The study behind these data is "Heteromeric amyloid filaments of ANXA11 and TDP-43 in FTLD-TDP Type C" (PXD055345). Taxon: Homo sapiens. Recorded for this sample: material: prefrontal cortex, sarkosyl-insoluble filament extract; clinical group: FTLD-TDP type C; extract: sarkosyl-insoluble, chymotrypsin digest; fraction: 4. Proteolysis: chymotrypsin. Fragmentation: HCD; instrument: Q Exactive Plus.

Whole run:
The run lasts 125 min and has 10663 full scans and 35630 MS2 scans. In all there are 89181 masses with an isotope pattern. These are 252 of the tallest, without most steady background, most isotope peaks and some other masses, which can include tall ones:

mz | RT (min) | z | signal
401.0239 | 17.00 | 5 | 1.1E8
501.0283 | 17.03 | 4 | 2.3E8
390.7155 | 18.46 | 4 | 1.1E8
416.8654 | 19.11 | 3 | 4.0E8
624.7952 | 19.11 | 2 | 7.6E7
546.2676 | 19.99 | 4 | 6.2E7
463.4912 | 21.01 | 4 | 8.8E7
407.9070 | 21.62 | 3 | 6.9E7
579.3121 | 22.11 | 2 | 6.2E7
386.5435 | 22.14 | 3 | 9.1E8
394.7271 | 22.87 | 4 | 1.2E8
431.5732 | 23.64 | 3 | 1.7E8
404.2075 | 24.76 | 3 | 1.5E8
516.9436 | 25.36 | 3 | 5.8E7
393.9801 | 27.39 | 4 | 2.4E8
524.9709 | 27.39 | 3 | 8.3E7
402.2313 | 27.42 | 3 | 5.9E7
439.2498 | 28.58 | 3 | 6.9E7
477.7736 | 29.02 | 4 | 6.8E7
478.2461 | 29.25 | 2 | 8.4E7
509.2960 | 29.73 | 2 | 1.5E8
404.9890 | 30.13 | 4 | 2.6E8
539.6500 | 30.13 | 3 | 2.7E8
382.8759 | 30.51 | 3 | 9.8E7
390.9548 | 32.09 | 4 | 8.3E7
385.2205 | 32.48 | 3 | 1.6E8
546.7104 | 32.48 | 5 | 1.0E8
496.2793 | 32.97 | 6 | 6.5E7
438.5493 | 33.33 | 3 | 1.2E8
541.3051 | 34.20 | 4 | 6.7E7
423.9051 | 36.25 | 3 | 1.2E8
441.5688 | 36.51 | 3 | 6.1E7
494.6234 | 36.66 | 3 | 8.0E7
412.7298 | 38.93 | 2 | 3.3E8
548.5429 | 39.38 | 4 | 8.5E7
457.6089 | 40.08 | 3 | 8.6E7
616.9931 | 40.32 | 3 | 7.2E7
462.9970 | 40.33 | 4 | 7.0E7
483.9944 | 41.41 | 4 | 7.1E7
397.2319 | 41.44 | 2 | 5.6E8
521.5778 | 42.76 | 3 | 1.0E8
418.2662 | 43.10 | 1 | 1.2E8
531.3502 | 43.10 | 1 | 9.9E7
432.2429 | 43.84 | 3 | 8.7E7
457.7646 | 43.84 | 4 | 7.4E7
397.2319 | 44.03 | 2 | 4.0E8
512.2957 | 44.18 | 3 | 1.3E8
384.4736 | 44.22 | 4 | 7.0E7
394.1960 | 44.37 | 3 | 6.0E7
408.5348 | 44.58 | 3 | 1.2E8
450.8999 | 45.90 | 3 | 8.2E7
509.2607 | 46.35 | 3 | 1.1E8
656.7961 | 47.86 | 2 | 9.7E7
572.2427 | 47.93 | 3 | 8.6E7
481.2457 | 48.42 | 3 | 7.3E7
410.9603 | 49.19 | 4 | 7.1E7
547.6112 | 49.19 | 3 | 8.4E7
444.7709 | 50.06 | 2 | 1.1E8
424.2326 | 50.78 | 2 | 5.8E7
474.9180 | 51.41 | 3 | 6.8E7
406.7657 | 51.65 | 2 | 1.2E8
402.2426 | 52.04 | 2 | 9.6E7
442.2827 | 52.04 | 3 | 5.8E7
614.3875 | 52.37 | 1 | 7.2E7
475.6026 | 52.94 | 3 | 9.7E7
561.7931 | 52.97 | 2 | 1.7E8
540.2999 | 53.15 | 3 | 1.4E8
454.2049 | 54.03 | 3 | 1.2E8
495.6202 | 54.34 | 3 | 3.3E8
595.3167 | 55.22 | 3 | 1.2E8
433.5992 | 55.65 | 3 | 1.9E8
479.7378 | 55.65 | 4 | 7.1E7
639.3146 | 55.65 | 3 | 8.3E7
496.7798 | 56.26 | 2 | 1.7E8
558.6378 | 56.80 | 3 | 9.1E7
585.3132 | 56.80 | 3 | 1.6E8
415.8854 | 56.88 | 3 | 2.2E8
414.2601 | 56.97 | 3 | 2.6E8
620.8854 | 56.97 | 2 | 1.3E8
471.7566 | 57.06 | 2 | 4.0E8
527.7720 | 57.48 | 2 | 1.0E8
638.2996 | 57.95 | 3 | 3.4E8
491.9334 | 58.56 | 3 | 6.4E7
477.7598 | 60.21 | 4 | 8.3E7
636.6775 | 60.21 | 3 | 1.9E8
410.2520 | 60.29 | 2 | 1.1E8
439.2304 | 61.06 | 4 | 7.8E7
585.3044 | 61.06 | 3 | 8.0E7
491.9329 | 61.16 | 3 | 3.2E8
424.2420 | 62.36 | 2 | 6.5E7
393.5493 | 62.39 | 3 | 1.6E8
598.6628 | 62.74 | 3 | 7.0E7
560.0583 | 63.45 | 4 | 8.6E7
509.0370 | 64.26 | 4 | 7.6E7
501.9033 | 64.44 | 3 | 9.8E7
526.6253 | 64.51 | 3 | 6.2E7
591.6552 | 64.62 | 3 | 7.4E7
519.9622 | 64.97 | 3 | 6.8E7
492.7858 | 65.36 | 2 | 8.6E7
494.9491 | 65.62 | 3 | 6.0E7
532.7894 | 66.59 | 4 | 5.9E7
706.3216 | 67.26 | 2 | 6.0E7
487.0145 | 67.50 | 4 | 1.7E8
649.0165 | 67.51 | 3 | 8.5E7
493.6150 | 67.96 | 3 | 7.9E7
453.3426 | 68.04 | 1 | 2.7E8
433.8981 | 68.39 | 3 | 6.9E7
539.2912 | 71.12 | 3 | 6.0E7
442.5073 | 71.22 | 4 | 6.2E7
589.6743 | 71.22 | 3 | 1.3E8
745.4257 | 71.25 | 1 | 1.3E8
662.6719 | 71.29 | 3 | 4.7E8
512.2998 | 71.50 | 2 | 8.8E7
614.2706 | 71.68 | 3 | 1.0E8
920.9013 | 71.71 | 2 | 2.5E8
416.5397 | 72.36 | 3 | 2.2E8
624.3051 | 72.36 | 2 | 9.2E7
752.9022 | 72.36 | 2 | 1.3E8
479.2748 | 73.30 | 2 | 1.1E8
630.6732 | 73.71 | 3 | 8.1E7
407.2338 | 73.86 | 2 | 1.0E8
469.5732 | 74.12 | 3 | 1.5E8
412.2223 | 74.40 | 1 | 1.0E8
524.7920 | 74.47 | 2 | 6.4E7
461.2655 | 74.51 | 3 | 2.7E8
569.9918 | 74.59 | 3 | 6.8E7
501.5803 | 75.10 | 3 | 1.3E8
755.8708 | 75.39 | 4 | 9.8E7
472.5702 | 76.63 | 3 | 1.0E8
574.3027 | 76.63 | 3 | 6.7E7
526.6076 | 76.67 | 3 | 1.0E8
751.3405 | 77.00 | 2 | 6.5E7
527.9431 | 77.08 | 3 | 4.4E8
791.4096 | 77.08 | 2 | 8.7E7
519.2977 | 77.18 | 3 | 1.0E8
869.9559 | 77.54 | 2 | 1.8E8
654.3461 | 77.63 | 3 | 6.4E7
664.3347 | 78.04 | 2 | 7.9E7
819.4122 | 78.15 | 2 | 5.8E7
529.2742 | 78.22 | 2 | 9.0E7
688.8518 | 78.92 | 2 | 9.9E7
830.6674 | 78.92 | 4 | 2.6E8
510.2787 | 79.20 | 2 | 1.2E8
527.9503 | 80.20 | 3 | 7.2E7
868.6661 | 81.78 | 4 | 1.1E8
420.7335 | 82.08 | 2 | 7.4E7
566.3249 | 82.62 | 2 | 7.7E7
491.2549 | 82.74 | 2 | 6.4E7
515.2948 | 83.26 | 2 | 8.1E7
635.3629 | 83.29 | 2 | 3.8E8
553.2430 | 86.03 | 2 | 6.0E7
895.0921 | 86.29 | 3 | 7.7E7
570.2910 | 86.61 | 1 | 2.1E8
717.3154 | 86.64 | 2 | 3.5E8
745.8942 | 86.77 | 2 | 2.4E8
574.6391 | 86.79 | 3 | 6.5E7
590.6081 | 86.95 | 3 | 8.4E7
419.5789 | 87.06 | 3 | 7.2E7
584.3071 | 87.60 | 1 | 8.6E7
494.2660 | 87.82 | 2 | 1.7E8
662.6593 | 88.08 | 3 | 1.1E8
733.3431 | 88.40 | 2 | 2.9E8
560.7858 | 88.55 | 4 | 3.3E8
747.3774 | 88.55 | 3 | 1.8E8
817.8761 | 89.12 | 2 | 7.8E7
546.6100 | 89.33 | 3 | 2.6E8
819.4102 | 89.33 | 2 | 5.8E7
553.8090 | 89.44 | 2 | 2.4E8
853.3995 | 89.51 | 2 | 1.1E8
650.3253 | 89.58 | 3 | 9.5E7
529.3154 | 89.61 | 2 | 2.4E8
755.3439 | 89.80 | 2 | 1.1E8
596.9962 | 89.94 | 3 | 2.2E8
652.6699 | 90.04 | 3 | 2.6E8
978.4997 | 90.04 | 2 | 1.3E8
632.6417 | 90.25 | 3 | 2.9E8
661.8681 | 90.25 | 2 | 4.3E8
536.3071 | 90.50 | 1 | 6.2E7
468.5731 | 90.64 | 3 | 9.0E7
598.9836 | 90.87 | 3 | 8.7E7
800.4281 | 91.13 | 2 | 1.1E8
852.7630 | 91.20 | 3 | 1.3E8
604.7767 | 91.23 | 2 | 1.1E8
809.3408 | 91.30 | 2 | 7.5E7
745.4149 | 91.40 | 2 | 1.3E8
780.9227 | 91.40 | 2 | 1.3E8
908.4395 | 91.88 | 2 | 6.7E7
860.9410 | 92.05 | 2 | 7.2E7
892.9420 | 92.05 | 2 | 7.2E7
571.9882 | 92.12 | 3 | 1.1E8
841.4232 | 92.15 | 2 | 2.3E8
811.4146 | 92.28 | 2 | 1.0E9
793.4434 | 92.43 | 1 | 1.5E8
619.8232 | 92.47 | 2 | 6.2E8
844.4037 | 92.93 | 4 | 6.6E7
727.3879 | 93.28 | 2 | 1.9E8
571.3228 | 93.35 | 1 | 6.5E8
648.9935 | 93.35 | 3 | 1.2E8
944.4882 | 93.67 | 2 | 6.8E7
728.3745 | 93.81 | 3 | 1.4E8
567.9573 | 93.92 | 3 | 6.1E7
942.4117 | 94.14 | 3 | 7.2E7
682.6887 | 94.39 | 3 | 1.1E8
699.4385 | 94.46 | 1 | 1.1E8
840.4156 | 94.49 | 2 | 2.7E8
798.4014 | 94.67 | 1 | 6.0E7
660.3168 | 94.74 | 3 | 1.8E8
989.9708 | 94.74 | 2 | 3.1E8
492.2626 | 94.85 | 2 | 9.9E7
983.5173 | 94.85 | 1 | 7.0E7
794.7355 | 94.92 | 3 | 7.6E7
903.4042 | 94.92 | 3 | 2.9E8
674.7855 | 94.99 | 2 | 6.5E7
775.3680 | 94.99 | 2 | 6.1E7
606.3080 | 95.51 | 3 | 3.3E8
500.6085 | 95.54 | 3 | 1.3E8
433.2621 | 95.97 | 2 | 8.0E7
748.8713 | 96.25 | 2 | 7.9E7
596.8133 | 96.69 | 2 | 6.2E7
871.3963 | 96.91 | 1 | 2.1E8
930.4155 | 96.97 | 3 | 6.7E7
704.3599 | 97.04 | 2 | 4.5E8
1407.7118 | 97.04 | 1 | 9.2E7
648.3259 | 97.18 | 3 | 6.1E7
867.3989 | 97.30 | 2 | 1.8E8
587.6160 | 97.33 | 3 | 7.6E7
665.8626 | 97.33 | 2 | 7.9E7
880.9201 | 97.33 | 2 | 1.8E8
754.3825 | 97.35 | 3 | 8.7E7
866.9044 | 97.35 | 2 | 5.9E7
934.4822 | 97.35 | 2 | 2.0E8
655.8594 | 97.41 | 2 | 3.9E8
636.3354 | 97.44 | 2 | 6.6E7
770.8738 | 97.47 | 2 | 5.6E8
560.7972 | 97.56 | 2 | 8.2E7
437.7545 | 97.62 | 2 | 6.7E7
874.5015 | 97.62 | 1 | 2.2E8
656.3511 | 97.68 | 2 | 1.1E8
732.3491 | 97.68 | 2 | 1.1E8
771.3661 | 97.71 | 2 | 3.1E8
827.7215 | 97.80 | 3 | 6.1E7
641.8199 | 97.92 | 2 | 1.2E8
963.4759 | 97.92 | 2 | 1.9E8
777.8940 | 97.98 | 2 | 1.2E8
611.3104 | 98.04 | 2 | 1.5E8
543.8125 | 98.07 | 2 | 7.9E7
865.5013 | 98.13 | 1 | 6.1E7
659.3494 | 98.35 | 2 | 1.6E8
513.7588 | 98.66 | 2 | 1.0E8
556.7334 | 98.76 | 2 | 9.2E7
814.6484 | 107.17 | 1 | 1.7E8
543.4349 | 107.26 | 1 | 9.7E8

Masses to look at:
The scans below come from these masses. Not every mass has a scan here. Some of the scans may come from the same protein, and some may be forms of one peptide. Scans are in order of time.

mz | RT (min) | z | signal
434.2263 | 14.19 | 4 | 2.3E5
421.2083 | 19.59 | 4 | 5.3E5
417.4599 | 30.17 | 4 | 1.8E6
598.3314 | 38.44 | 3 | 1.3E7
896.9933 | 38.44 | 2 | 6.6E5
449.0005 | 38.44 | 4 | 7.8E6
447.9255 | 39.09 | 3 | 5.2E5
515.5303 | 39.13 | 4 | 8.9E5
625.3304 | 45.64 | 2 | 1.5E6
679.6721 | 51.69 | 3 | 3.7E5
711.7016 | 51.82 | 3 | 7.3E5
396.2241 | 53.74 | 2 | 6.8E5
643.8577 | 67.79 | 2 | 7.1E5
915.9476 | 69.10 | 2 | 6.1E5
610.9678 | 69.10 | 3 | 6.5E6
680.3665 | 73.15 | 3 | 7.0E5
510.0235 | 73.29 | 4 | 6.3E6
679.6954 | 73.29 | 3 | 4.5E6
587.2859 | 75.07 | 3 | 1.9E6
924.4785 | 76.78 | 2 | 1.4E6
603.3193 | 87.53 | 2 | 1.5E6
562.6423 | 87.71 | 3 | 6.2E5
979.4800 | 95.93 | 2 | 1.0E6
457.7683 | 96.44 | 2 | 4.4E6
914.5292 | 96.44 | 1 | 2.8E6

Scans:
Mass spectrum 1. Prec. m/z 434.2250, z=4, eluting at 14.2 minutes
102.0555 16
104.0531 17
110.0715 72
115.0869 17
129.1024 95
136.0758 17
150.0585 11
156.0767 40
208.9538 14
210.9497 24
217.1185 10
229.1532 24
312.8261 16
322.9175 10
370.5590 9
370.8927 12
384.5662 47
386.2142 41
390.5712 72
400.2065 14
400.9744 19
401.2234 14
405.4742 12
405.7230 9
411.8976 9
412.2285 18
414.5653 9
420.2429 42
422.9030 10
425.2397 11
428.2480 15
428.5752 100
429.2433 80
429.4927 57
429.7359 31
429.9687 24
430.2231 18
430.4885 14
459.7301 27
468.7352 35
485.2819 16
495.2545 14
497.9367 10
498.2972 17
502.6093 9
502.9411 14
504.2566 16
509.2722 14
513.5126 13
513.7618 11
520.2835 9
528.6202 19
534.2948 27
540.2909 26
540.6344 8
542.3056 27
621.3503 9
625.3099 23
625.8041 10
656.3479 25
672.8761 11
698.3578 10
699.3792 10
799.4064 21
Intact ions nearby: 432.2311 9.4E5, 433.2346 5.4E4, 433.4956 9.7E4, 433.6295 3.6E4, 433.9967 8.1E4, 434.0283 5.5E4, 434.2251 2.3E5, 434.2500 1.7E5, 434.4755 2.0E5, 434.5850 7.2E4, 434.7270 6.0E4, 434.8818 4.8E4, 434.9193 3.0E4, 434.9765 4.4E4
Assignments: [(156.0767, "y1"), (698.3578, "y6"), (799.4064, "y7"), (400.2065, "y7++"), (468.7352, "y8++"), (312.8261, "y8+++"), (504.2566, "y9++"), (625.3099, "y12++"), (386.2142, "b4"), (485.2819, "b5"), (542.3056, "b6"), (656.3479, "b7"), (495.2545, "y9-H2O++"), (459.7301, "b10-NH3++"), (429.9687, "parent-NH3++++"), (110.0715, "imm(H)"), (430.2231, "parent-NH3++++ isotope")]
Rank 1: ARSAVGNAAHTSDRALH
Probability correct: 0.99
Source protein: Breast cancer anti-estrogen resistance protein 1 (BCAR1, P56945)

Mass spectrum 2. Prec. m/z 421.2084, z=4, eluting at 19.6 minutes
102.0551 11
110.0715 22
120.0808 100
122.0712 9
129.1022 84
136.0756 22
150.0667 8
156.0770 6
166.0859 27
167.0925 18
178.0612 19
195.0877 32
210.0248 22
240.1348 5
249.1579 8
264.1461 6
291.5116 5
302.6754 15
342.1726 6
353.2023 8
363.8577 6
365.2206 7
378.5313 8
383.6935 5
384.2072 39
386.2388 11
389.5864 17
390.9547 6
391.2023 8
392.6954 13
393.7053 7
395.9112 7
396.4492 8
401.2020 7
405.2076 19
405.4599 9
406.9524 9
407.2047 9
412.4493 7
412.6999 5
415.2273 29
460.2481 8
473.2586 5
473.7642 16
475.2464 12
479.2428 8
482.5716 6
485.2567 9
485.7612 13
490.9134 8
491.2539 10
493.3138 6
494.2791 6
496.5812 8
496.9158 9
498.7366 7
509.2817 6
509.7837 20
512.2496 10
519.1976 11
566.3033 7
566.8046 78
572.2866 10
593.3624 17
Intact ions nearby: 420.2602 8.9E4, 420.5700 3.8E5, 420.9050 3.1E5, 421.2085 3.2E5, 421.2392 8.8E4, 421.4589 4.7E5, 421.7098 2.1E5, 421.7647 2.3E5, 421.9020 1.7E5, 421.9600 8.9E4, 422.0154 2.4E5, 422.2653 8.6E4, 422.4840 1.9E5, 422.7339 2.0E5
Assignments: [(166.0859, "y1"), (365.2206, "y3"), (493.3138, "y4"), (496.5812, "y12+++"), (406.9524, "y13++++"), (195.0877, "b2"), (342.1726, "b6++"), (392.6954, "b7++"), (482.5716, "b12+++"), (302.6754, "y5-H2O++"), (383.6935, "b7-H2O++"), (167.0925, "a2"), (405.2076, "parent-CH4SO++++"), (386.2388, "int. EKK"), (102.0551, "imm(E)"), (110.0715, "imm(H)"), (120.0808, "imm(F)"), (405.4599, "parent-CH4SO++++ isotope"), (407.2047, "y13++++ isotope"), (496.9158, "y12+++ isotope")]
Rank 1: GHGRFQTM[Oxidation]EEKKAF
Probability correct: 0.99
Source protein: Large ribosomal subunit protein uL3 (RPL3, P39023)

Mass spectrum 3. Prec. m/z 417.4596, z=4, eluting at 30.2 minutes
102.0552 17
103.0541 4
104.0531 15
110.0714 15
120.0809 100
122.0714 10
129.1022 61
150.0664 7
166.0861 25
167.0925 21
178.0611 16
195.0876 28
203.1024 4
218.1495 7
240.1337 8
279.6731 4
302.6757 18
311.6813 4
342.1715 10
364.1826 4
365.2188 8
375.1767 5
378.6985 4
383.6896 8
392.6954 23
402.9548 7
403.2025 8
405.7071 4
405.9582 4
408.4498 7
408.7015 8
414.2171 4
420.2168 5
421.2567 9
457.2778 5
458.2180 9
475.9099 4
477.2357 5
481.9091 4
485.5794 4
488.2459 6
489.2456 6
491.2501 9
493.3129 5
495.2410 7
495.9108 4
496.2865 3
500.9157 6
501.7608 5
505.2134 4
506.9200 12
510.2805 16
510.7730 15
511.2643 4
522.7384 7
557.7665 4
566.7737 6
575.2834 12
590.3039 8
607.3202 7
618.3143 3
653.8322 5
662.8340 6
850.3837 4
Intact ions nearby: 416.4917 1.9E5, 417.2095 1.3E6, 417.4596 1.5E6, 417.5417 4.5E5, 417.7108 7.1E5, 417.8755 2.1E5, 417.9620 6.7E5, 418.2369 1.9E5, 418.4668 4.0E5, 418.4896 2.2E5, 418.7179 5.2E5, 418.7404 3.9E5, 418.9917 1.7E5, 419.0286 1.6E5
Assignments: [(166.0861, "y1"), (365.2188, "y3"), (493.3129, "y4"), (311.6813, "y5++"), (491.2501, "y12+++"), (402.9548, "y13++++"), (195.0876, "b2"), (342.1715, "b6++"), (392.6954, "b7++"), (458.2180, "b8++"), (522.7384, "b9++"), (477.2357, "b12+++"), (500.9157, "b13+++"), (302.6757, "y5-H2O++"), (383.6896, "b7-H2O++"), (167.0925, "a2"), (457.2778, "int. EKKA"), (102.0552, "imm(E)"), (104.0531, "imm(M)"), (110.0714, "imm(H)"), (120.0809, "imm(F)"), (403.2025, "y13++++ isotope")]
Rank 1: GHGRFQTMEEKKAF selected as M+1
Probability correct: 0.99
Source protein: Large ribosomal subunit protein uL3 (RPL3, P39023)

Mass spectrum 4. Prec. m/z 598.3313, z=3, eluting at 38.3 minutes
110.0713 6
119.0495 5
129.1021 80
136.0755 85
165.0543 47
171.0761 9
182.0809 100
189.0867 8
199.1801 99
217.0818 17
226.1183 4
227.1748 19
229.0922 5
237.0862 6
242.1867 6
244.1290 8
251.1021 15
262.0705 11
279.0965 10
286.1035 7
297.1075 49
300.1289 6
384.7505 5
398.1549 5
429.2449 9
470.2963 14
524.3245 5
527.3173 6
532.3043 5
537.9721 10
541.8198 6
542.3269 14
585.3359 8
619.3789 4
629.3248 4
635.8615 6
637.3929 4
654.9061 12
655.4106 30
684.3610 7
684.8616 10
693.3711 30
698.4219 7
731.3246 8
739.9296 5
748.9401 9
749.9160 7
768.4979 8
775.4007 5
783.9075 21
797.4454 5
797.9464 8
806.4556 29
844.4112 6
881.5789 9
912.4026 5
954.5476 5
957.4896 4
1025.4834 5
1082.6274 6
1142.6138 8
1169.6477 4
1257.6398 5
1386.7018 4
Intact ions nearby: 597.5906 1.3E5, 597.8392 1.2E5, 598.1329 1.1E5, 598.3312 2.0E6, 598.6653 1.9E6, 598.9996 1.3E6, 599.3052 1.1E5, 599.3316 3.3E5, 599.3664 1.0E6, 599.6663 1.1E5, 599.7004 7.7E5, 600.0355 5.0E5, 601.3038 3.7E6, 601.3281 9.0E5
Assignments: [(182.0809, "y1"), (297.1075, "y2"), (398.1549, "y3"), (912.4026, "y8"), (1025.4834, "y9"), (783.9075, "y14++"), (227.1748, "b2"), (470.2963, "b4"), (527.3173, "b5"), (655.4106, "b6"), (768.4979, "b7"), (384.7505, "b7++"), (881.5789, "b8"), (619.3789, "b11++"), (654.9061, "b12++"), (698.4219, "b13++"), (748.9401, "b14++"), (806.4556, "b15++"), (279.0965, "y2-H2O"), (775.4007, "y14-NH3++"), (739.9296, "b14-H2O++"), (797.4454, "b15-H2O++"), (797.9464, "b15-NH3++"), (199.1801, "a2"), (171.0761, "int. ST-H2O"), (189.0867, "int. ST"), (217.0818, "int. TD"), (229.0922, "int. NN"), (242.1867, "int. IK"), (244.1290, "int. KD"), (300.1289, "int. NNA"), (429.2449, "int. KDGK"), (136.0755, "imm(Y)")]
Rank 1: LIKDGKLIKNNASTDY
Probability correct: 0.99
Source protein: Large ribosomal subunit protein uL3 (RPL3, P39023)

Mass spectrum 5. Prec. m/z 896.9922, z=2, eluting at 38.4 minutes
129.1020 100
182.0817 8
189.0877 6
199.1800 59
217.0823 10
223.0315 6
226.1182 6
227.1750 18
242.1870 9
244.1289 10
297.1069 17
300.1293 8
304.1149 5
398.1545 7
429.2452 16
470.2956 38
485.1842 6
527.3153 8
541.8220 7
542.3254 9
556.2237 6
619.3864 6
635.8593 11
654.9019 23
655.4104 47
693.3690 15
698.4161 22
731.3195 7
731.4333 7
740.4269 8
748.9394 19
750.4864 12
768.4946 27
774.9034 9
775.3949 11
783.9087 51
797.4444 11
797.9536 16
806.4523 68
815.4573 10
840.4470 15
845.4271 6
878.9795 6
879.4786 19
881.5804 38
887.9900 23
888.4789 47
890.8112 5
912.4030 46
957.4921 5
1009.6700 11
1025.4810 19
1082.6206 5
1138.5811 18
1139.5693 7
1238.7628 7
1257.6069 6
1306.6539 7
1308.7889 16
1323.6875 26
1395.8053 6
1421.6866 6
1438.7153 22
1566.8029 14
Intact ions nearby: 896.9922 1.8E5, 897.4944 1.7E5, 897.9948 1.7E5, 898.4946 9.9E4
The same neutral mass as scan 4, at another charge and at about the same time. Recurring here: scan 4's b14++, b15++, y1, y2, y3, y8, y9 and y14++.
Assignments: [(182.0817, "y1"), (297.1069, "y2"), (398.1545, "y3"), (485.1842, "y4"), (556.2237, "y5"), (912.4030, "y8"), (1025.4810, "y9"), (1138.5811, "y10"), (1323.6875, "y12"), (1438.7153, "y13"), (1566.8029, "y14"), (783.9087, "y14++"), (840.4470, "y15++"), (227.1750, "b2"), (470.2956, "b4"), (527.3153, "b5"), (655.4104, "b6"), (768.4946, "b7"), (881.5804, "b8"), (1009.6700, "b9"), (619.3864, "b11++"), (1308.7889, "b12"), (654.9019, "b12++"), (698.4161, "b13++"), (748.9394, "b14++"), (806.4523, "b15++"), (1306.6539, "y12-NH3"), (1421.6866, "y13-NH3"), (774.9034, "y14-H2O++"), (775.3949, "y14-NH3++"), (750.4864, "b7-H2O"), (740.4269, "b14-NH3++"), (797.4444, "b15-H2O++"), (199.1800, "a2"), (887.9900, "parent-H2O++"), (888.4789, "parent-NH3++"), (189.0877, "int. ST"), (217.0823, "int. TD"), (242.1870, "int. IK"), (244.1289, "int. KD"), (300.1293, "int. NNA"), (304.1149, "int. STD"), (429.2452, "int. KDGK")]
Rank 1: LIKDGKLIKNNASTDY
Probability correct: 0.99
Source protein: Large ribosomal subunit protein uL3 (RPL3, P39023)

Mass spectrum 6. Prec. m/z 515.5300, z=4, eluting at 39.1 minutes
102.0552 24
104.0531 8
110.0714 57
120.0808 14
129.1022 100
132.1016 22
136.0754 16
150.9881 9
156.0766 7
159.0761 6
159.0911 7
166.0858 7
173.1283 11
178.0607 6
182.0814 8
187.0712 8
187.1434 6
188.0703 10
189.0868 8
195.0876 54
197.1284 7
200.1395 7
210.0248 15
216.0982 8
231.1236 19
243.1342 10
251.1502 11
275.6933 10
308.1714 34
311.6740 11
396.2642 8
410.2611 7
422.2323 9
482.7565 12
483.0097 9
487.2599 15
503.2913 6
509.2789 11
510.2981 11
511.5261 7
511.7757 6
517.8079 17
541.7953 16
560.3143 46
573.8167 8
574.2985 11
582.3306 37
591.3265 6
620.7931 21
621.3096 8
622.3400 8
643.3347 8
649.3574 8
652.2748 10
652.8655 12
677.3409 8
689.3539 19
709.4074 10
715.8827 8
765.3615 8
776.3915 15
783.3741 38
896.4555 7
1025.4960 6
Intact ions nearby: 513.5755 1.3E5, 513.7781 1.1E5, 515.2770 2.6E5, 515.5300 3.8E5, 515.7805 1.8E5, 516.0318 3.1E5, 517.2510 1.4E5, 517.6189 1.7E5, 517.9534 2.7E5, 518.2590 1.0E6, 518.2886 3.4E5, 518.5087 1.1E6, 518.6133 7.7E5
Assignments: [(132.1016, "y1"), (783.3741, "y7"), (896.4555, "y8"), (1025.4960, "y9"), (620.7931, "y11++"), (677.3409, "y12++"), (200.1395, "b2"), (410.2611, "b7++"), (517.8079, "b9++"), (582.3306, "b10++"), (643.3347, "b17+++"), (243.1342, "y2-H2O"), (765.3615, "y7-H2O"), (573.8167, "b10-NH3++"), (715.8827, "b13-H2O++"), (102.0552, "imm(E)"), (110.0714, "imm(H)")]
Rank 1: AKKHLQISQEIGDRHGEL
Probability correct: 0.90
Source protein: G-protein-signaling modulator 1 (GPSM1, Q86YR5)

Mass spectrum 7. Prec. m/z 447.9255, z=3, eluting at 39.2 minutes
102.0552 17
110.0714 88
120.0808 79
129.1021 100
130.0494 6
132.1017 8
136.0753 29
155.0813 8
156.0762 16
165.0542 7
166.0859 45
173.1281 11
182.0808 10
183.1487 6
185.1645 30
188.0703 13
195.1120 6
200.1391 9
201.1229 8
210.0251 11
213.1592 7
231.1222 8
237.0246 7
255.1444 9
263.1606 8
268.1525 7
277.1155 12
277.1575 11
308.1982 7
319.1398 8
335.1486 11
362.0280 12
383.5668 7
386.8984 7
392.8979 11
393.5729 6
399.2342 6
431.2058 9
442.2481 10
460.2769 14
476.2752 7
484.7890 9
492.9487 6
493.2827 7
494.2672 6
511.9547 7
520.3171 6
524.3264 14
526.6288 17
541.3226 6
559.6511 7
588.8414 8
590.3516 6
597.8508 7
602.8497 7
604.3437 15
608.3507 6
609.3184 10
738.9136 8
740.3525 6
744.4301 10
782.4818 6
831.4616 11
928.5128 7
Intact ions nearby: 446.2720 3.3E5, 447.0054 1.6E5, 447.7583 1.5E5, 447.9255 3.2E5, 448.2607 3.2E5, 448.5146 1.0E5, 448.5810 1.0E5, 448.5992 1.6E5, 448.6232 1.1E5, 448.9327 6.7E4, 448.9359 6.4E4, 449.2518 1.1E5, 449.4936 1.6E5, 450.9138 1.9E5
Assignments: [(166.0859, "y1"), (494.2672, "y4"), (602.8497, "y10++"), (460.2769, "b8++"), (524.3264, "b9++"), (588.8414, "b10++"), (277.1155, "y2-H2O"), (442.2481, "parent-NH3+++"), (399.2342, "int. ERL"), (102.0552, "imm(E)"), (110.0714, "imm(H)"), (120.0808, "imm(F)")]
Rank 1: HKERLAIAKEF
Probability correct: 0.99
Source protein: G-protein-signaling modulator 1 (GPSM1, Q86YR5)

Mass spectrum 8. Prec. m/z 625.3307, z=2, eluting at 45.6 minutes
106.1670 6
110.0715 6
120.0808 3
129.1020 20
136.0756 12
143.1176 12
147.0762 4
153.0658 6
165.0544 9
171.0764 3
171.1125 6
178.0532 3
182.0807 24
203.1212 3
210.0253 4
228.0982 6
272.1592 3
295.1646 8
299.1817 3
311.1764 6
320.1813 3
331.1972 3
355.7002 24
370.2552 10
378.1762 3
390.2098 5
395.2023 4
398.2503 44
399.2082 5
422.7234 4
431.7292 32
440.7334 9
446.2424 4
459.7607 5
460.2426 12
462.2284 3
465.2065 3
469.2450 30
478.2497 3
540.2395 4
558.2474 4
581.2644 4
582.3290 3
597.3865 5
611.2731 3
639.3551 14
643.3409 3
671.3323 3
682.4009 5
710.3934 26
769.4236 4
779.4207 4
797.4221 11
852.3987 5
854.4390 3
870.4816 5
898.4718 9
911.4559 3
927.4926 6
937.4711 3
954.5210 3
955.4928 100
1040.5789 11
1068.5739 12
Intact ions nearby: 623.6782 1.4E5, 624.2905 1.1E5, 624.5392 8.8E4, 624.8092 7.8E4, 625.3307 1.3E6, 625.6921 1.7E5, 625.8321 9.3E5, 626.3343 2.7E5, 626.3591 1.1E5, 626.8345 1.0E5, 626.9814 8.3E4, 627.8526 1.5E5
Assignments: [(182.0807, "y1"), (295.1646, "y2"), (299.1817, "b3"), (398.2503, "b4"), (582.3290, "b6"), (639.3551, "b7"), (320.1813, "b7++"), (710.3934, "b8"), (355.7002, "b8++"), (797.4221, "b9"), (898.4718, "b10"), (955.4928, "b11"), (478.2497, "b11++"), (1068.5739, "b12"), (311.1764, "b7-H2O++"), (779.4207, "b9-H2O"), (390.2098, "b9-H2O++"), (440.7334, "b10-H2O++"), (469.2450, "b11-H2O++"), (370.2552, "a4"), (682.4009, "a8"), (769.4236, "a9"), (870.4816, "a10"), (927.4926, "a11"), (1040.5789, "a12"), (143.1176, "int. AV-CO"), (171.1125, "int. AV"), (272.1592, "int. TGI"), (136.0756, "imm(Y)")]
Rank 1: RAAVPSGASTGIY
Probability correct: 0.99
Source protein: Gamma-enolase (ENO2, P09104) (or a close relative)

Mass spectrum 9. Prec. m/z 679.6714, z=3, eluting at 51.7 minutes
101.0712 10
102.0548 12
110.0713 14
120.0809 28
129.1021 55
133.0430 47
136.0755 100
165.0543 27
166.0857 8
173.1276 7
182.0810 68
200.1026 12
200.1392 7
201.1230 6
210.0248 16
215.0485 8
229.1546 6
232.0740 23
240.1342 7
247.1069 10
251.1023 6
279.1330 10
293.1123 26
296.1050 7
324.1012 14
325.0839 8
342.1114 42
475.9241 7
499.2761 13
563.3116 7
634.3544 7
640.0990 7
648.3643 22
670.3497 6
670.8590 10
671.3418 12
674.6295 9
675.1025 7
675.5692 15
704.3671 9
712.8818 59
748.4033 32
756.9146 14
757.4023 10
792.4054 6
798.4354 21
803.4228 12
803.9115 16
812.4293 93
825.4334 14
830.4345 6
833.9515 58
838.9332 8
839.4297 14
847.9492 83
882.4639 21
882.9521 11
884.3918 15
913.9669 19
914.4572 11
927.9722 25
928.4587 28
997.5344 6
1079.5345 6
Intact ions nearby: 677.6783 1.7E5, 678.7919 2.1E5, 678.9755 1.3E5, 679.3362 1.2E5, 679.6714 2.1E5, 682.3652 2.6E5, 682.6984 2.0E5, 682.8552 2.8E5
Assignments: [(182.0810, "y1"), (342.1114, "y2"), (499.2761, "b8++"), (563.3116, "b9++"), (648.3643, "b11++"), (712.8818, "b12++"), (748.4033, "b13++"), (812.4293, "b14++"), (847.9492, "b15++"), (927.9722, "b16++"), (324.1012, "y2-H2O"), (704.3671, "b12-NH3++"), (803.4228, "b14-H2O++"), (803.9115, "b14-NH3++"), (838.9332, "b15-H2O++"), (839.4297, "b15-NH3++"), (101.0712, "a1"), (173.1276, "int. LS-CO"), (200.1026, "int. QA"), (201.1230, "int. LS"), (232.0740, "int. AC[Carbamidomethyl]"), (102.0548, "imm(E)"), (133.0430, "imm(C(cam))"), (136.0755, "imm(Y)")]
Rank 1: QLSRQLRDQAVEAQAC[Carbamidomethyl]Y selected as M+1
Probability correct: 0.99
Source protein: G-protein-signaling modulator 1 (GPSM1, Q86YR5)

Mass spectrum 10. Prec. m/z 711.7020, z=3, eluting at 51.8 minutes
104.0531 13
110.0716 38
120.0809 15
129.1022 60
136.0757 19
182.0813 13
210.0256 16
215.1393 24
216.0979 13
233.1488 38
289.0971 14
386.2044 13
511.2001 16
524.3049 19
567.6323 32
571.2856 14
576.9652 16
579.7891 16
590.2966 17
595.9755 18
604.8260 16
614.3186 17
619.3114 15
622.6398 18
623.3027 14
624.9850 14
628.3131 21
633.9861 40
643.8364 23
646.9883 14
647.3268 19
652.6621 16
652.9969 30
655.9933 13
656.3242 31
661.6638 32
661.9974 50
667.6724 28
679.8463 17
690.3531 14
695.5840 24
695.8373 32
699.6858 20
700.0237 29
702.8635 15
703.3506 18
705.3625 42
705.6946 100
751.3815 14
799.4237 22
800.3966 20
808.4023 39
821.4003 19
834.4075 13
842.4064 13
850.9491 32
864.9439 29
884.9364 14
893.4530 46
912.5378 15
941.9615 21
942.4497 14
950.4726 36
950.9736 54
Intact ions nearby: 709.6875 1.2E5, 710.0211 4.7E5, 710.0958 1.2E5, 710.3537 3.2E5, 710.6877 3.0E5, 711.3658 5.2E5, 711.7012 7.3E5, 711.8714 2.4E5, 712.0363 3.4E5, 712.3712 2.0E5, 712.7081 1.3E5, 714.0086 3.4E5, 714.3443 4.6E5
Assignments: [(233.1488, "y2"), (614.3186, "b6"), (579.7891, "b11++"), (643.8364, "b12++"), (751.3815, "b15++"), (808.4023, "b16++"), (864.9439, "b17++"), (893.4530, "b18++"), (950.4726, "b19++"), (215.1393, "y2-H2O"), (386.2044, "y4-H2O"), (884.9364, "b18-NH3++"), (941.9615, "b19-NH3++"), (705.3625, "parent-H2O+++"), (705.6946, "parent-NH3+++"), (216.0979, "int. ASG"), (104.0531, "imm(M)"), (950.9736, "b19++ isotope")]
Rank 1: ARTIGDRMGEAKASGNLGNTL selected as M+1
Probability correct: 0.90
Source protein: G-protein-signaling modulator 1 (GPSM1, Q86YR5)

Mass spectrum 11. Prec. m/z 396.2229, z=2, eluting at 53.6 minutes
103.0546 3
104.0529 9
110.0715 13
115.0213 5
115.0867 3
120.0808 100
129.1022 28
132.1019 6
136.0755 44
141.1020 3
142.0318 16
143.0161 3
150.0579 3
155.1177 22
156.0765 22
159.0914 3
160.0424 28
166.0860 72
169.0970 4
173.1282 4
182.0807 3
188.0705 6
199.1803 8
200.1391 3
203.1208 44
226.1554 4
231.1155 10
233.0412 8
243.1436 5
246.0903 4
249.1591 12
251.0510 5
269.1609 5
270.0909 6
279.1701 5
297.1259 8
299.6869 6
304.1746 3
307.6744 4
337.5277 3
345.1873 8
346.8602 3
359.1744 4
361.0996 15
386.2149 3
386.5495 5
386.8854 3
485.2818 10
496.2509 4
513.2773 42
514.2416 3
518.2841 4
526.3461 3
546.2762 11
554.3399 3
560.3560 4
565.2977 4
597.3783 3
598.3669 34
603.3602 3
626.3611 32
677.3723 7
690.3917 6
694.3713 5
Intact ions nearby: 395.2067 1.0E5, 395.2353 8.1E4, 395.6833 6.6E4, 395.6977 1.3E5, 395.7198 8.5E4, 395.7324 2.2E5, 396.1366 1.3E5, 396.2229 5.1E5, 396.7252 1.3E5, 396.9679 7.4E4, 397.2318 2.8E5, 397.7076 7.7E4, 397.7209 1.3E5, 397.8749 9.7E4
Assignments: [(166.0860, "y1"), (279.1701, "y2"), (603.3602, "y5"), (690.3917, "y6"), (345.1873, "b3"), (513.2773, "b5"), (626.3611, "b6"), (496.2509, "b5-NH3"), (485.2818, "a5"), (598.3669, "a6"), (120.0808, "imm(F)")]
Rank 1: TSRPALF
Probability correct: 0.95
Source protein: CDP-diacylglycerol--inositol 3-phosphatidyltransferase (CDIPT, O14735)

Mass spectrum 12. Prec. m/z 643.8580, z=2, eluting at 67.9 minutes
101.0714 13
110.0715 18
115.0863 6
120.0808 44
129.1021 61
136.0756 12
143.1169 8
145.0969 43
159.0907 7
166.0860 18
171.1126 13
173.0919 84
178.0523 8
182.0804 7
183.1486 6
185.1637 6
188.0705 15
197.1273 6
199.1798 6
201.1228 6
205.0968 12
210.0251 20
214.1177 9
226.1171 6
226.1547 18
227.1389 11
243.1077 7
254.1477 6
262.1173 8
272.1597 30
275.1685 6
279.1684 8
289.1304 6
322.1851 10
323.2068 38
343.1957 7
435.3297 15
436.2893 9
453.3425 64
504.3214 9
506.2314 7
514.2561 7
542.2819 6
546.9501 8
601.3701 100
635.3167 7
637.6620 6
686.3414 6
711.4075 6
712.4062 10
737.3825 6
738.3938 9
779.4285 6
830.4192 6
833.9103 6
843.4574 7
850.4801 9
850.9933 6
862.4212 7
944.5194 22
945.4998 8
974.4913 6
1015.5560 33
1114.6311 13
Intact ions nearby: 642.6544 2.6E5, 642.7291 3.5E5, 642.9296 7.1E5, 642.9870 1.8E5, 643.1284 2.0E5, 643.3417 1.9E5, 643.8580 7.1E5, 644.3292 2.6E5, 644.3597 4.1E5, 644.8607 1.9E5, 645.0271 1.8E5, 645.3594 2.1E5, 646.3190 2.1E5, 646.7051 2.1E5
Assignments: [(166.0860, "y1"), (279.1684, "y2"), (504.3214, "y4"), (601.3701, "y5"), (843.4574, "y7"), (944.5194, "y8"), (1015.5560, "y9"), (1114.6311, "y10"), (173.0919, "b2"), (272.1597, "b3"), (343.1957, "b4"), (686.3414, "b7"), (712.4062, "y6-NH3"), (254.1477, "b3-H2O"), (145.0969, "a2"), (143.1169, "int. AV-CO"), (171.1126, "int. AV"), (226.1171, "int. QP"), (226.1547, "int. PK"), (243.1077, "int. NQ"), (323.2068, "int. PPK"), (436.2893, "int. PPKI"), (101.0714, "imm(Q)"), (120.0808, "imm(F)")]
Rank 1: TAVATNQPPKIF
Probability correct: 0.99
Source protein: Breast cancer anti-estrogen resistance protein 1 (BCAR1, P56945)

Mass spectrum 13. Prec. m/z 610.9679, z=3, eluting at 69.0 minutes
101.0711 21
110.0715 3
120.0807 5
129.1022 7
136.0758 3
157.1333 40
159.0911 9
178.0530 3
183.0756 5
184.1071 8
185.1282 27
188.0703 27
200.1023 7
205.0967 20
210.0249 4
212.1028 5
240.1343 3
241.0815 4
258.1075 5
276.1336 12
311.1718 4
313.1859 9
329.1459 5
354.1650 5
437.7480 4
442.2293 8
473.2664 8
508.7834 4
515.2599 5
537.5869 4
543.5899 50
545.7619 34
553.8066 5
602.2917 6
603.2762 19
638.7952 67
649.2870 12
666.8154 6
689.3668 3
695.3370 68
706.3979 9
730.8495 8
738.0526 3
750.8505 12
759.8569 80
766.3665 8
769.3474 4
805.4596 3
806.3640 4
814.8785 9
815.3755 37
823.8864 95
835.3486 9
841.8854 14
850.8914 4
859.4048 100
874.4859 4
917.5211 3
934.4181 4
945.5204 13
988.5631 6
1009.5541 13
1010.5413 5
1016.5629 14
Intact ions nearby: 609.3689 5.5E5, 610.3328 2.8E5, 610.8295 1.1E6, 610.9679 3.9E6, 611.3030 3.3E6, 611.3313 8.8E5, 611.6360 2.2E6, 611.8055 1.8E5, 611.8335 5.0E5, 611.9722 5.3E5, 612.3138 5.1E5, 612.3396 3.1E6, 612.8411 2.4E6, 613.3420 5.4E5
Assignments: [(205.0967, "y1"), (649.2870, "y5"), (835.3486, "y7"), (934.4181, "y8"), (545.7619, "y9++"), (603.2762, "y10++"), (638.7952, "y11++"), (695.3370, "y12++"), (759.8569, "y13++"), (823.8864, "y14++"), (859.4048, "y15++"), (185.1282, "b2"), (313.1859, "b3"), (442.2293, "b4"), (750.8505, "y13-H2O++"), (814.8785, "y14-H2O++"), (815.3755, "y14-NH3++"), (850.8914, "y15-NH3++"), (689.3668, "b13-H2O++"), (157.1333, "a2"), (200.1023, "int. AQ"), (258.1075, "int. QE"), (329.1459, "int. AQE"), (101.0711, "imm(Q)"), (159.0911, "imm(W)")]
Rank 1: IAQELADRVGEGRAC[Carbamidomethyl]W
Probability correct: 0.99
Source protein: G-protein-signaling modulator 1 (GPSM1, Q86YR5)
Probably mixed in: NPPGRALPAAAW, 2+, precursor 610.83. Ions: b2 212.1028, y2 276.1336, y5 515.2599, b7 706.3979, b9 874.4859, b10 945.5204, y10 1009.5541, b11 1016.5629

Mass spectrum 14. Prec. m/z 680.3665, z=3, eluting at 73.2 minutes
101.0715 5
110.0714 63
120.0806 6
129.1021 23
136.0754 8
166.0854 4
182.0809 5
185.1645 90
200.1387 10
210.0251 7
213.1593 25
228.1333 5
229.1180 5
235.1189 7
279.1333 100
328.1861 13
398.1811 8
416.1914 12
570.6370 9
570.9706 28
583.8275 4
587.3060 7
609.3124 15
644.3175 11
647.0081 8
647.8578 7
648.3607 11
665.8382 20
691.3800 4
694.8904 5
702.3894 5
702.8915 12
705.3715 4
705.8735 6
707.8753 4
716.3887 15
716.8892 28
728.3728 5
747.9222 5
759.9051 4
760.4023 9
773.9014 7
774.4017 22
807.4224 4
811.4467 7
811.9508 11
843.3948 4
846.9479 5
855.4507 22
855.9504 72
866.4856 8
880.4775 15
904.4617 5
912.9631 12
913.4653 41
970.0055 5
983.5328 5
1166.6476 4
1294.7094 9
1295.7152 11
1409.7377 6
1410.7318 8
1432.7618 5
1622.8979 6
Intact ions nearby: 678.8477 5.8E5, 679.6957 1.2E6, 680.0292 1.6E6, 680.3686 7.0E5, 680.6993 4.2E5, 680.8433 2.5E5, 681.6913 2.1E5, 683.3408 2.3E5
Assignments: [(182.0809, "y1"), (279.1333, "y2"), (416.1914, "y3"), (728.3728, "y6"), (843.3948, "y7"), (855.4507, "y15++"), (570.6370, "y15+++"), (912.9631, "y16++"), (213.1593, "b2"), (328.1861, "b3"), (811.4467, "b15++"), (398.1811, "y3-H2O"), (185.1645, "a2"), (200.1387, "int. AK"), (229.1180, "int. ID"), (235.1189, "int. HP"), (101.0715, "imm(Q)"), (110.0714, "imm(H)"), (136.0754, "imm(Y)"), (570.9706, "y15+++ isotope"), (811.9508, "b15++ isotope"), (855.9504, "y15++ isotope"), (913.4653, "y16++ isotope")]
Rank 1: VIDPAKRISVDDALQHPY selected as M+2
Probability correct: 0.90
Source protein: Mitogen-activated protein kinase 10 (MAPK10, P53779)

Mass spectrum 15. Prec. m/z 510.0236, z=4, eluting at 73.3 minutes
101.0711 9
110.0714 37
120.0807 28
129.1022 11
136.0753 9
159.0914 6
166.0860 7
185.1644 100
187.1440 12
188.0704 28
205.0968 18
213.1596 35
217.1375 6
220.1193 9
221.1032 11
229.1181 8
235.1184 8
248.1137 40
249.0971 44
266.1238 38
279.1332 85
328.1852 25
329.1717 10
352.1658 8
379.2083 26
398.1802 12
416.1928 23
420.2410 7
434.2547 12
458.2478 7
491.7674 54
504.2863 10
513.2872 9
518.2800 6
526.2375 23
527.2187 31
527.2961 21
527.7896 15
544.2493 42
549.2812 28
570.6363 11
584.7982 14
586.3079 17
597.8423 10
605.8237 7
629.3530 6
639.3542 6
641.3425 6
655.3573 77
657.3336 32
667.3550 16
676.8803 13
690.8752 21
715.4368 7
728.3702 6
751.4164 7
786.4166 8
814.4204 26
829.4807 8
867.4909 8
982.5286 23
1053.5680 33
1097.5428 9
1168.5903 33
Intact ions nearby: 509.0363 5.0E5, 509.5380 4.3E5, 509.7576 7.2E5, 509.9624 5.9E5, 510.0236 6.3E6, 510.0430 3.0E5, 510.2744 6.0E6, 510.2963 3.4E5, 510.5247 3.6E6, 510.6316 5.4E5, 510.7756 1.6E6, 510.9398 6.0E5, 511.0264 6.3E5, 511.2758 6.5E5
Assignments: [(279.1332, "y2"), (416.1928, "y3"), (544.2493, "y4"), (657.3336, "y5"), (329.1717, "y5++"), (728.3702, "y6"), (570.6363, "y15+++"), (213.1596, "b2"), (328.1852, "b3"), (597.8423, "b11++"), (655.3573, "b12++"), (690.8752, "b13++"), (398.1802, "y3-H2O"), (526.2375, "y4-H2O"), (527.2187, "y4-NH3"), (185.1644, "a2"), (229.1181, "int. ID"), (235.1184, "int. HP"), (266.1238, "int. QH"), (379.2083, "int. LQH"), (101.0711, "imm(Q)"), (110.0714, "imm(H)"), (136.0753, "imm(Y)")]
Rank 1: VIDPAKRISVDDALQHPY
Probability correct: 0.90
Source protein: Mitogen-activated protein kinase 10 (MAPK10, P53779)

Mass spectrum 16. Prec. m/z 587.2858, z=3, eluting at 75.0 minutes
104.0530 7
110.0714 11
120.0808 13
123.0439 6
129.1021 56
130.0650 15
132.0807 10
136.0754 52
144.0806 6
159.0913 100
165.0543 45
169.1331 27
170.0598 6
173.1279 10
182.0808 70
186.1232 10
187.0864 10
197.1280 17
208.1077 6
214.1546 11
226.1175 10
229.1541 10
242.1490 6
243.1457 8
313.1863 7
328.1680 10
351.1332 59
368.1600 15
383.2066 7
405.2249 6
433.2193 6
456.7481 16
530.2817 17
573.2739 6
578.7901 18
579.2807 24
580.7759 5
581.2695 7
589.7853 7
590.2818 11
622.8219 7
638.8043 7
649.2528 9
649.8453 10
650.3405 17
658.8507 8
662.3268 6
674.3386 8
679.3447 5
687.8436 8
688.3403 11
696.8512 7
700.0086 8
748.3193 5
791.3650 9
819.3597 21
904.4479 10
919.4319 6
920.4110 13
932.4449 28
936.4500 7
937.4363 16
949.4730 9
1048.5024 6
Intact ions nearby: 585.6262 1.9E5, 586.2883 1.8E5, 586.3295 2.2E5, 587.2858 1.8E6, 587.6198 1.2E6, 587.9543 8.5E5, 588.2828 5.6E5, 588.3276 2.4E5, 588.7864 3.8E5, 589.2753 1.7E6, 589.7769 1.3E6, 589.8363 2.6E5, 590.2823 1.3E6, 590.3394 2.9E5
Assignments: [(182.0808, "y1"), (368.1600, "y2"), (242.1490, "b2"), (313.1863, "b3"), (679.3447, "b7"), (937.4363, "b9"), (696.8512, "b13++"), (433.2193, "b4-NH3"), (662.3268, "b7-NH3"), (791.3650, "b8-NH3"), (919.4319, "b9-H2O"), (920.4110, "b9-NH3"), (1048.5024, "b10-NH3"), (589.7853, "b11-H2O++"), (590.2818, "b11-NH3++"), (638.8043, "b12-NH3++"), (687.8436, "b13-H2O++"), (688.3403, "b13-NH3++"), (214.1546, "a2"), (169.1331, "int. PV-CO"), (197.1280, "int. PV"), (328.1680, "int. MPV"), (383.2066, "int. PVW"), (104.0530, "imm(M)"), (110.0714, "imm(H)"), (136.0754, "imm(Y)"), (159.0913, "imm(W)")]
Rank 1: QLAHGTAEEKMPVWY
Probability correct: 0.90
Source protein: Tubulin--tyrosine ligase-like protein 12 (TTLL12, Q14166)

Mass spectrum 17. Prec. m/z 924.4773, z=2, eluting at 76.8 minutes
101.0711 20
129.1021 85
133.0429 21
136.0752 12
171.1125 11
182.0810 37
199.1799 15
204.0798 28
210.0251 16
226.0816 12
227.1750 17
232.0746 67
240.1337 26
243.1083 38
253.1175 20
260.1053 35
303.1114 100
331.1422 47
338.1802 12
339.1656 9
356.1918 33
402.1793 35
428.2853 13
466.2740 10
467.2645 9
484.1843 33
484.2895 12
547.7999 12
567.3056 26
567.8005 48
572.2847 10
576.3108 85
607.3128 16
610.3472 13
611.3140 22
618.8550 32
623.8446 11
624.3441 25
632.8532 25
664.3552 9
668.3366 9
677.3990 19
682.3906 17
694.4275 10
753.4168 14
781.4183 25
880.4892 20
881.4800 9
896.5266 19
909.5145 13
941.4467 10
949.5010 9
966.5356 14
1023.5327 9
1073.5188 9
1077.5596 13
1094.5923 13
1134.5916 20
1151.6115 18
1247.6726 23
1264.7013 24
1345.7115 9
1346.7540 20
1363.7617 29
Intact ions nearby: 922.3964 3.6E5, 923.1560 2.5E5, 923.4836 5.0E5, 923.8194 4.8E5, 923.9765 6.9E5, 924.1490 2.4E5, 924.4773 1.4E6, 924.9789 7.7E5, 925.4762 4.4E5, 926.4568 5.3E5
Assignments: [(182.0810, "y1"), (253.1175, "y2"), (484.1843, "y4"), (243.1083, "b2"), (356.1918, "b3"), (484.2895, "b4"), (694.4275, "b6"), (966.5356, "b10"), (1094.5923, "b11"), (547.7999, "b11++"), (1151.6115, "b12"), (576.3108, "b12++"), (1264.7013, "b13"), (632.8532, "b13++"), (1363.7617, "b14"), (682.3906, "b14++"), (226.0816, "b2-NH3"), (338.1802, "b3-H2O"), (339.1656, "b3-NH3"), (466.2740, "b4-H2O"), (467.2645, "b4-NH3"), (677.3990, "b6-NH3"), (949.5010, "b10-NH3"), (1077.5596, "b11-NH3"), (1134.5916, "b12-NH3"), (567.3056, "b12-H2O++"), (567.8005, "b12-NH3++"), (1247.6726, "b13-NH3"), (623.8446, "b13-H2O++"), (624.3441, "b13-NH3++"), (101.0711, "a1"), (171.1125, "int. IG"), (204.0798, "int. C[Carbamidomethyl]A-CO"), (232.0746, "int. C[Carbamidomethyl]A"), (260.1053, "int. VC[Carbamidomethyl]"), (303.1114, "int. C[Carbamidomethyl]AA"), (331.1422, "int. VC[Carbamidomethyl]A"), (402.1793, "int. VC[Carbamidomethyl]AA"), (133.0429, "imm(C(cam))"), (136.0752, "imm(Y)")]
Rank 1: QNLKPIGSGAQGIVC[Carbamidomethyl]AAY selected as M+1
Probability correct: 0.99
Source protein: Mitogen-activated protein kinase 10 (MAPK10, P53779) (or a close relative)

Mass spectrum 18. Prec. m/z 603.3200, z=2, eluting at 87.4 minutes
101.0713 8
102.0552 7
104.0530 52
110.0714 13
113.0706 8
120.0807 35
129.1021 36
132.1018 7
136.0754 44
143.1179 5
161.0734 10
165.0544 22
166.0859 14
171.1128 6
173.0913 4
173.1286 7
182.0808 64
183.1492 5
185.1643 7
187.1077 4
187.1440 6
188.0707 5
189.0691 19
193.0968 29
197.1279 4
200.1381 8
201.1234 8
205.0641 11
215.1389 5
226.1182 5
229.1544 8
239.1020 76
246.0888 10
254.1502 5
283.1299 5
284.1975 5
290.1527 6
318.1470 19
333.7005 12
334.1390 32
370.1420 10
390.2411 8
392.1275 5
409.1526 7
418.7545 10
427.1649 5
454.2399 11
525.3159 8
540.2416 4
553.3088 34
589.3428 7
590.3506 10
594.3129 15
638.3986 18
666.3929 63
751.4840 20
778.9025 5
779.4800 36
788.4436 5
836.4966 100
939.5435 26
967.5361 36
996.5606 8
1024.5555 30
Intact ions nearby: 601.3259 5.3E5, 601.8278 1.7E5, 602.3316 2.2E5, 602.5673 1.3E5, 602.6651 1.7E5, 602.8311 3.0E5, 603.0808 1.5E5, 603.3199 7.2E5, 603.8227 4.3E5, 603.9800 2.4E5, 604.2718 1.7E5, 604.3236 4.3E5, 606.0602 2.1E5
Assignments: [(182.0808, "y1"), (239.1020, "y2"), (370.1420, "y3"), (427.1649, "y4"), (454.2399, "b4"), (553.3088, "b5"), (666.3929, "b6"), (333.7005, "b6++"), (779.4800, "b7"), (390.2411, "b7++"), (836.4966, "b8"), (418.7545, "b8++"), (967.5361, "b9"), (1024.5555, "b10"), (409.1526, "y4-H2O"), (525.3159, "a5"), (638.3986, "a6"), (751.4840, "a7"), (939.5435, "a9"), (996.5606, "a10"), (594.3129, "parent-H2O++"), (143.1179, "int. LG-CO"), (161.0734, "int. GM-CO"), (171.1128, "int. LG"), (189.0691, "int. GM"), (246.0888, "int. GMG"), (284.1975, "int. ILG"), (102.0552, "imm(E)"), (104.0530, "imm(M)"), (136.0754, "imm(Y)")]
Rank 1: RAPEVILGMGY
Probability correct: 0.99
Source protein: Mitogen-activated protein kinase 10 (MAPK10, P53779) (or a close relative)

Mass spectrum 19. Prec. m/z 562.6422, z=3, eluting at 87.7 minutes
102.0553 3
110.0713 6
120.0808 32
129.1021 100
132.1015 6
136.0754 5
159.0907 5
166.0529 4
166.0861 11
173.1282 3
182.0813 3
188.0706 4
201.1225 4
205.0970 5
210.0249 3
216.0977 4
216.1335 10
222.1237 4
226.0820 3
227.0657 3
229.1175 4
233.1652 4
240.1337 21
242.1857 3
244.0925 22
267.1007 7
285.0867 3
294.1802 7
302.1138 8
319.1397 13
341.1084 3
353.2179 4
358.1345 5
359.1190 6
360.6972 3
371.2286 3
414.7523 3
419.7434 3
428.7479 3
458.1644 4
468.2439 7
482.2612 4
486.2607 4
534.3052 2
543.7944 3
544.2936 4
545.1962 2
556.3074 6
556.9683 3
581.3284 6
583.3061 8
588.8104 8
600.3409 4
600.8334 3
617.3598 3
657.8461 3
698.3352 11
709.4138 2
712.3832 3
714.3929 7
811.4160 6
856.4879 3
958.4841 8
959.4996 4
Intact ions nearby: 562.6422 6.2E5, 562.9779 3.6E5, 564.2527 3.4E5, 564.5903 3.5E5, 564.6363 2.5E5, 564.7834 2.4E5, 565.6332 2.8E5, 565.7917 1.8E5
Assignments: [(166.0861, "y1"), (294.1802, "y2"), (482.2612, "y4"), (583.3061, "y5"), (698.3352, "y6"), (811.4160, "y7"), (958.4841, "y8"), (543.7944, "y9++"), (600.3409, "y10++"), (657.8461, "y11++"), (714.3929, "y12++"), (371.2286, "b3"), (486.2607, "b4"), (240.1337, "b2-H2O"), (353.2179, "b3-H2O"), (468.2439, "b4-H2O"), (581.3284, "b5-H2O"), (709.4138, "b6-H2O"), (856.4879, "b7-H2O"), (428.7479, "b7-H2O++"), (102.0553, "a1"), (556.3074, "parent-H2O+++"), (120.0808, "imm(F)"), (544.2936, "y9++ isotope")]
Rank 1: EKIDLKFIDTTSKF selected as M+1
Probability correct: 0.99
Source protein: Large ribosomal subunit protein uL3 (RPL3, P39023)

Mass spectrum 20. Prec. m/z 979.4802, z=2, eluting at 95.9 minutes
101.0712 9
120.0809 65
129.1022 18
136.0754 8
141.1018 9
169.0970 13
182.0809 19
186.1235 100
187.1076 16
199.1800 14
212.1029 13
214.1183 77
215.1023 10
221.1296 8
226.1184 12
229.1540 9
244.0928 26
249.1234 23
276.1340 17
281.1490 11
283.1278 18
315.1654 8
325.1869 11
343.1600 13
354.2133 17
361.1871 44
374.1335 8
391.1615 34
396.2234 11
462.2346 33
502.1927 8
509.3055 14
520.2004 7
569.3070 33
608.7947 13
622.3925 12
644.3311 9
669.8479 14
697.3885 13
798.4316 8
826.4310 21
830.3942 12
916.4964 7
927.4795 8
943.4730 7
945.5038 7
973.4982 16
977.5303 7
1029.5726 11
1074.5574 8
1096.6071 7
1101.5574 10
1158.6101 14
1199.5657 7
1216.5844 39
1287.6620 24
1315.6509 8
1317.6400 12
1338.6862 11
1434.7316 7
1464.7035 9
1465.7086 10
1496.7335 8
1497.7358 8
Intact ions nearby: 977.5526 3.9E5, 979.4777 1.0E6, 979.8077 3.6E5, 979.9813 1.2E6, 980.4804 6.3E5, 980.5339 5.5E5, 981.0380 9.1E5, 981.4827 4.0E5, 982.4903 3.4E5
Assignments: [(182.0809, "y1"), (281.1490, "y2"), (1496.7335, "y12"), (214.1183, "b2"), (361.1871, "b3"), (462.2346, "b4"), (916.4964, "b8"), (1029.5726, "b9"), (1158.6101, "b10"), (1287.6620, "b11"), (644.3311, "b11++"), (1434.7316, "b12"), (830.3942, "b14-H2O++"), (186.1235, "a2"), (187.1076, "int. DV-CO"), (215.1023, "int. DV"), (221.1296, "int. FT-CO"), (226.1184, "int. PQ"), (244.0928, "int. QD"), (249.1234, "int. FT"), (276.1340, "int. FQ"), (343.1600, "int. QDV"), (354.2133, "int. PQK"), (391.1615, "int. FQD"), (520.2004, "int. EFQD"), (697.3885, "int. PQKTLE"), (101.0712, "imm(Q)"), (120.0809, "imm(F)"), (136.0754, "imm(Y)"), (1497.7358, "y12 isotope")]
Rank 1: NVFTPQKTLEEFQDVY
Probability correct: 0.99
Source protein: Mitogen-activated protein kinase 10 (MAPK10, P53779) (or a close relative)

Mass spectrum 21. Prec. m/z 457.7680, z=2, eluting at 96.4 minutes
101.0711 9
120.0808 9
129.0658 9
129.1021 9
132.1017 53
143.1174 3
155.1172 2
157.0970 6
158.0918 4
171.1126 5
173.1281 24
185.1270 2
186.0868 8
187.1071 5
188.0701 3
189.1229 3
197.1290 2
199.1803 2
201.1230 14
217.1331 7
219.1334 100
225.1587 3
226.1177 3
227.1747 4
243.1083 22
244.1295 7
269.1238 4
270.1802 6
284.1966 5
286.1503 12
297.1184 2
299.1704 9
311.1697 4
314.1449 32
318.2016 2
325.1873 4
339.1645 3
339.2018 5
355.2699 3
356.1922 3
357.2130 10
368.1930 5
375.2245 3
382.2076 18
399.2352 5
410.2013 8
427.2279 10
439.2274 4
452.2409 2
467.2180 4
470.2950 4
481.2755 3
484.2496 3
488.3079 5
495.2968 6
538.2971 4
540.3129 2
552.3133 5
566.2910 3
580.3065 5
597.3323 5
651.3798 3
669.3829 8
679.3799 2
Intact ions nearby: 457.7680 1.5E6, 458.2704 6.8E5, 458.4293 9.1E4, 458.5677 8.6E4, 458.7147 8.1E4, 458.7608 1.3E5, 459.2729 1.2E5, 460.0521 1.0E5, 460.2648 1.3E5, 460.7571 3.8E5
Assignments: [(132.1017, "y1"), (219.1334, "y2"), (318.2016, "y3"), (375.2245, "y4"), (488.3079, "y5"), (129.0658, "b2"), (243.1083, "b3"), (314.1449, "b4"), (427.2279, "b5"), (540.3129, "b6"), (597.3323, "b7"), (201.1230, "y2-H2O"), (357.2130, "y4-H2O"), (470.2950, "y5-H2O"), (297.1184, "b4-NH3"), (410.2013, "b5-NH3"), (580.3065, "b7-NH3"), (679.3799, "b8-NH3"), (101.0711, "a2"), (286.1503, "a4"), (399.2352, "a5"), (129.1021, "int. GV-CO"), (143.1174, "int. LG-CO"), (157.0970, "int. GV"), (158.0918, "int. AN-CO"), (171.1126, "int. LG"), (185.1270, "int. AI"), (186.0868, "int. AN"), (187.1071, "int. VS"), (199.1803, "int. IL-CO"), (226.1177, "int. GVS-H2O"), (227.1747, "int. IL"), (244.1295, "int. GVS"), (270.1802, "int. LGV"), (284.1966, "int. ILG"), (299.1704, "int. NAI")]
Rank 1: GANAILGVSL
Probability correct: 0.99
Source protein: Gamma-enolase (ENO2, P09104) (or a close relative)

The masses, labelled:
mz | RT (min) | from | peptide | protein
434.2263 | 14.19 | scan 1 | ARSAVGNAAHTSDRALH | BCAR1
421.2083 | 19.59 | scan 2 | GHGRFQTM[Oxidation]EEKKAF | RPL3
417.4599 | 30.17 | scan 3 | GHGRFQTMEEKKAF selected as M+1 | RPL3
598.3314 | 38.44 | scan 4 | LIKDGKLIKNNASTDY | RPL3
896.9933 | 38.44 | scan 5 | LIKDGKLIKNNASTDY | RPL3
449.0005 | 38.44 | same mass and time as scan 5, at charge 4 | LIKDGKLIKNNASTDY | RPL3
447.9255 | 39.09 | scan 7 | HKERLAIAKEF | GPSM1
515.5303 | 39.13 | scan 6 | AKKHLQISQEIGDRHGEL | GPSM1
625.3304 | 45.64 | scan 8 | RAAVPSGASTGIY | ENO2 (or a close relative)
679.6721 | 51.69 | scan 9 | QLSRQLRDQAVEAQAC[Carbamidomethyl]Y selected as M+1 | GPSM1
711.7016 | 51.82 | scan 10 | ARTIGDRMGEAKASGNLGNTL selected as M+1 | GPSM1
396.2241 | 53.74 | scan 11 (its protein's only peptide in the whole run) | TSRPALF | CDIPT (rests on one peptide)
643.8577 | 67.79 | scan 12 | TAVATNQPPKIF | BCAR1
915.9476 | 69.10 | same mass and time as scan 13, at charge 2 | IAQELADRVGEGRAC[Carbamidomethyl]W | GPSM1
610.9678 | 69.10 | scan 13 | IAQELADRVGEGRAC[Carbamidomethyl]W | GPSM1
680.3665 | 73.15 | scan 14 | VIDPAKRISVDDALQHPY selected as M+2 | MAPK10
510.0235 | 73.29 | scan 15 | VIDPAKRISVDDALQHPY | MAPK10
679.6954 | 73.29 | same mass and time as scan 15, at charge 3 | VIDPAKRISVDDALQHPY | MAPK10
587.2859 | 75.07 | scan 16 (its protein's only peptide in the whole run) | QLAHGTAEEKMPVWY | TTLL12 (rests on one peptide)
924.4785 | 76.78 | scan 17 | QNLKPIGSGAQGIVC[Carbamidomethyl]AAY selected as M+1 | MAPK10 (or a close relative)
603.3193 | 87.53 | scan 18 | RAPEVILGMGY | MAPK10 (or a close relative)
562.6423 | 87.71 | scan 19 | EKIDLKFIDTTSKF selected as M+1 | RPL3
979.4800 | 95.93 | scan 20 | NVFTPQKTLEEFQDVY | MAPK10 (or a close relative)
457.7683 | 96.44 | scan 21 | GANAILGVSL | ENO2 (or a close relative)
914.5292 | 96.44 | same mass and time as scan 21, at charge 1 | GANAILGVSL | ENO2 (or a close relative)

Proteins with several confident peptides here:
- Scans 1 and 12: 2 peptides of Breast cancer anti-estrogen resistance protein 1 (BCAR1, P56945). These scans cover residues 522-538 and 767-778 of its 870 residues.
- Scans 2, 3, 4, 5 and 19: 3 peptides of Large ribosomal subunit protein uL3 (RPL3, P39023). These scans cover residues 292-307 and 361-388 of its 403 residues.
- Scans 6, 7, 9, 10 and 13: 5 peptides of G-protein-signaling modulator 1 (GPSM1, Q86YR5). These scans cover residues 96-116, 232-242, 277-293, 318-333 and 352-369 of its 675 residues.
- Scans 8 and 21: 2 peptides of Gamma-enolase (ENO2, P09104). These scans cover residues 32-44 and 107-116 of its 434 residues. Each could also come from a close relative.
- Scans 14, 15, 17, 18 and 20: 4 peptides of Mitogen-activated protein kinase 10 (MAPK10, P53779). These scans cover residues 65-82, 128-143, 230-240 and 341-358 of its 464 residues. 3 of the peptides could also come from a close relative.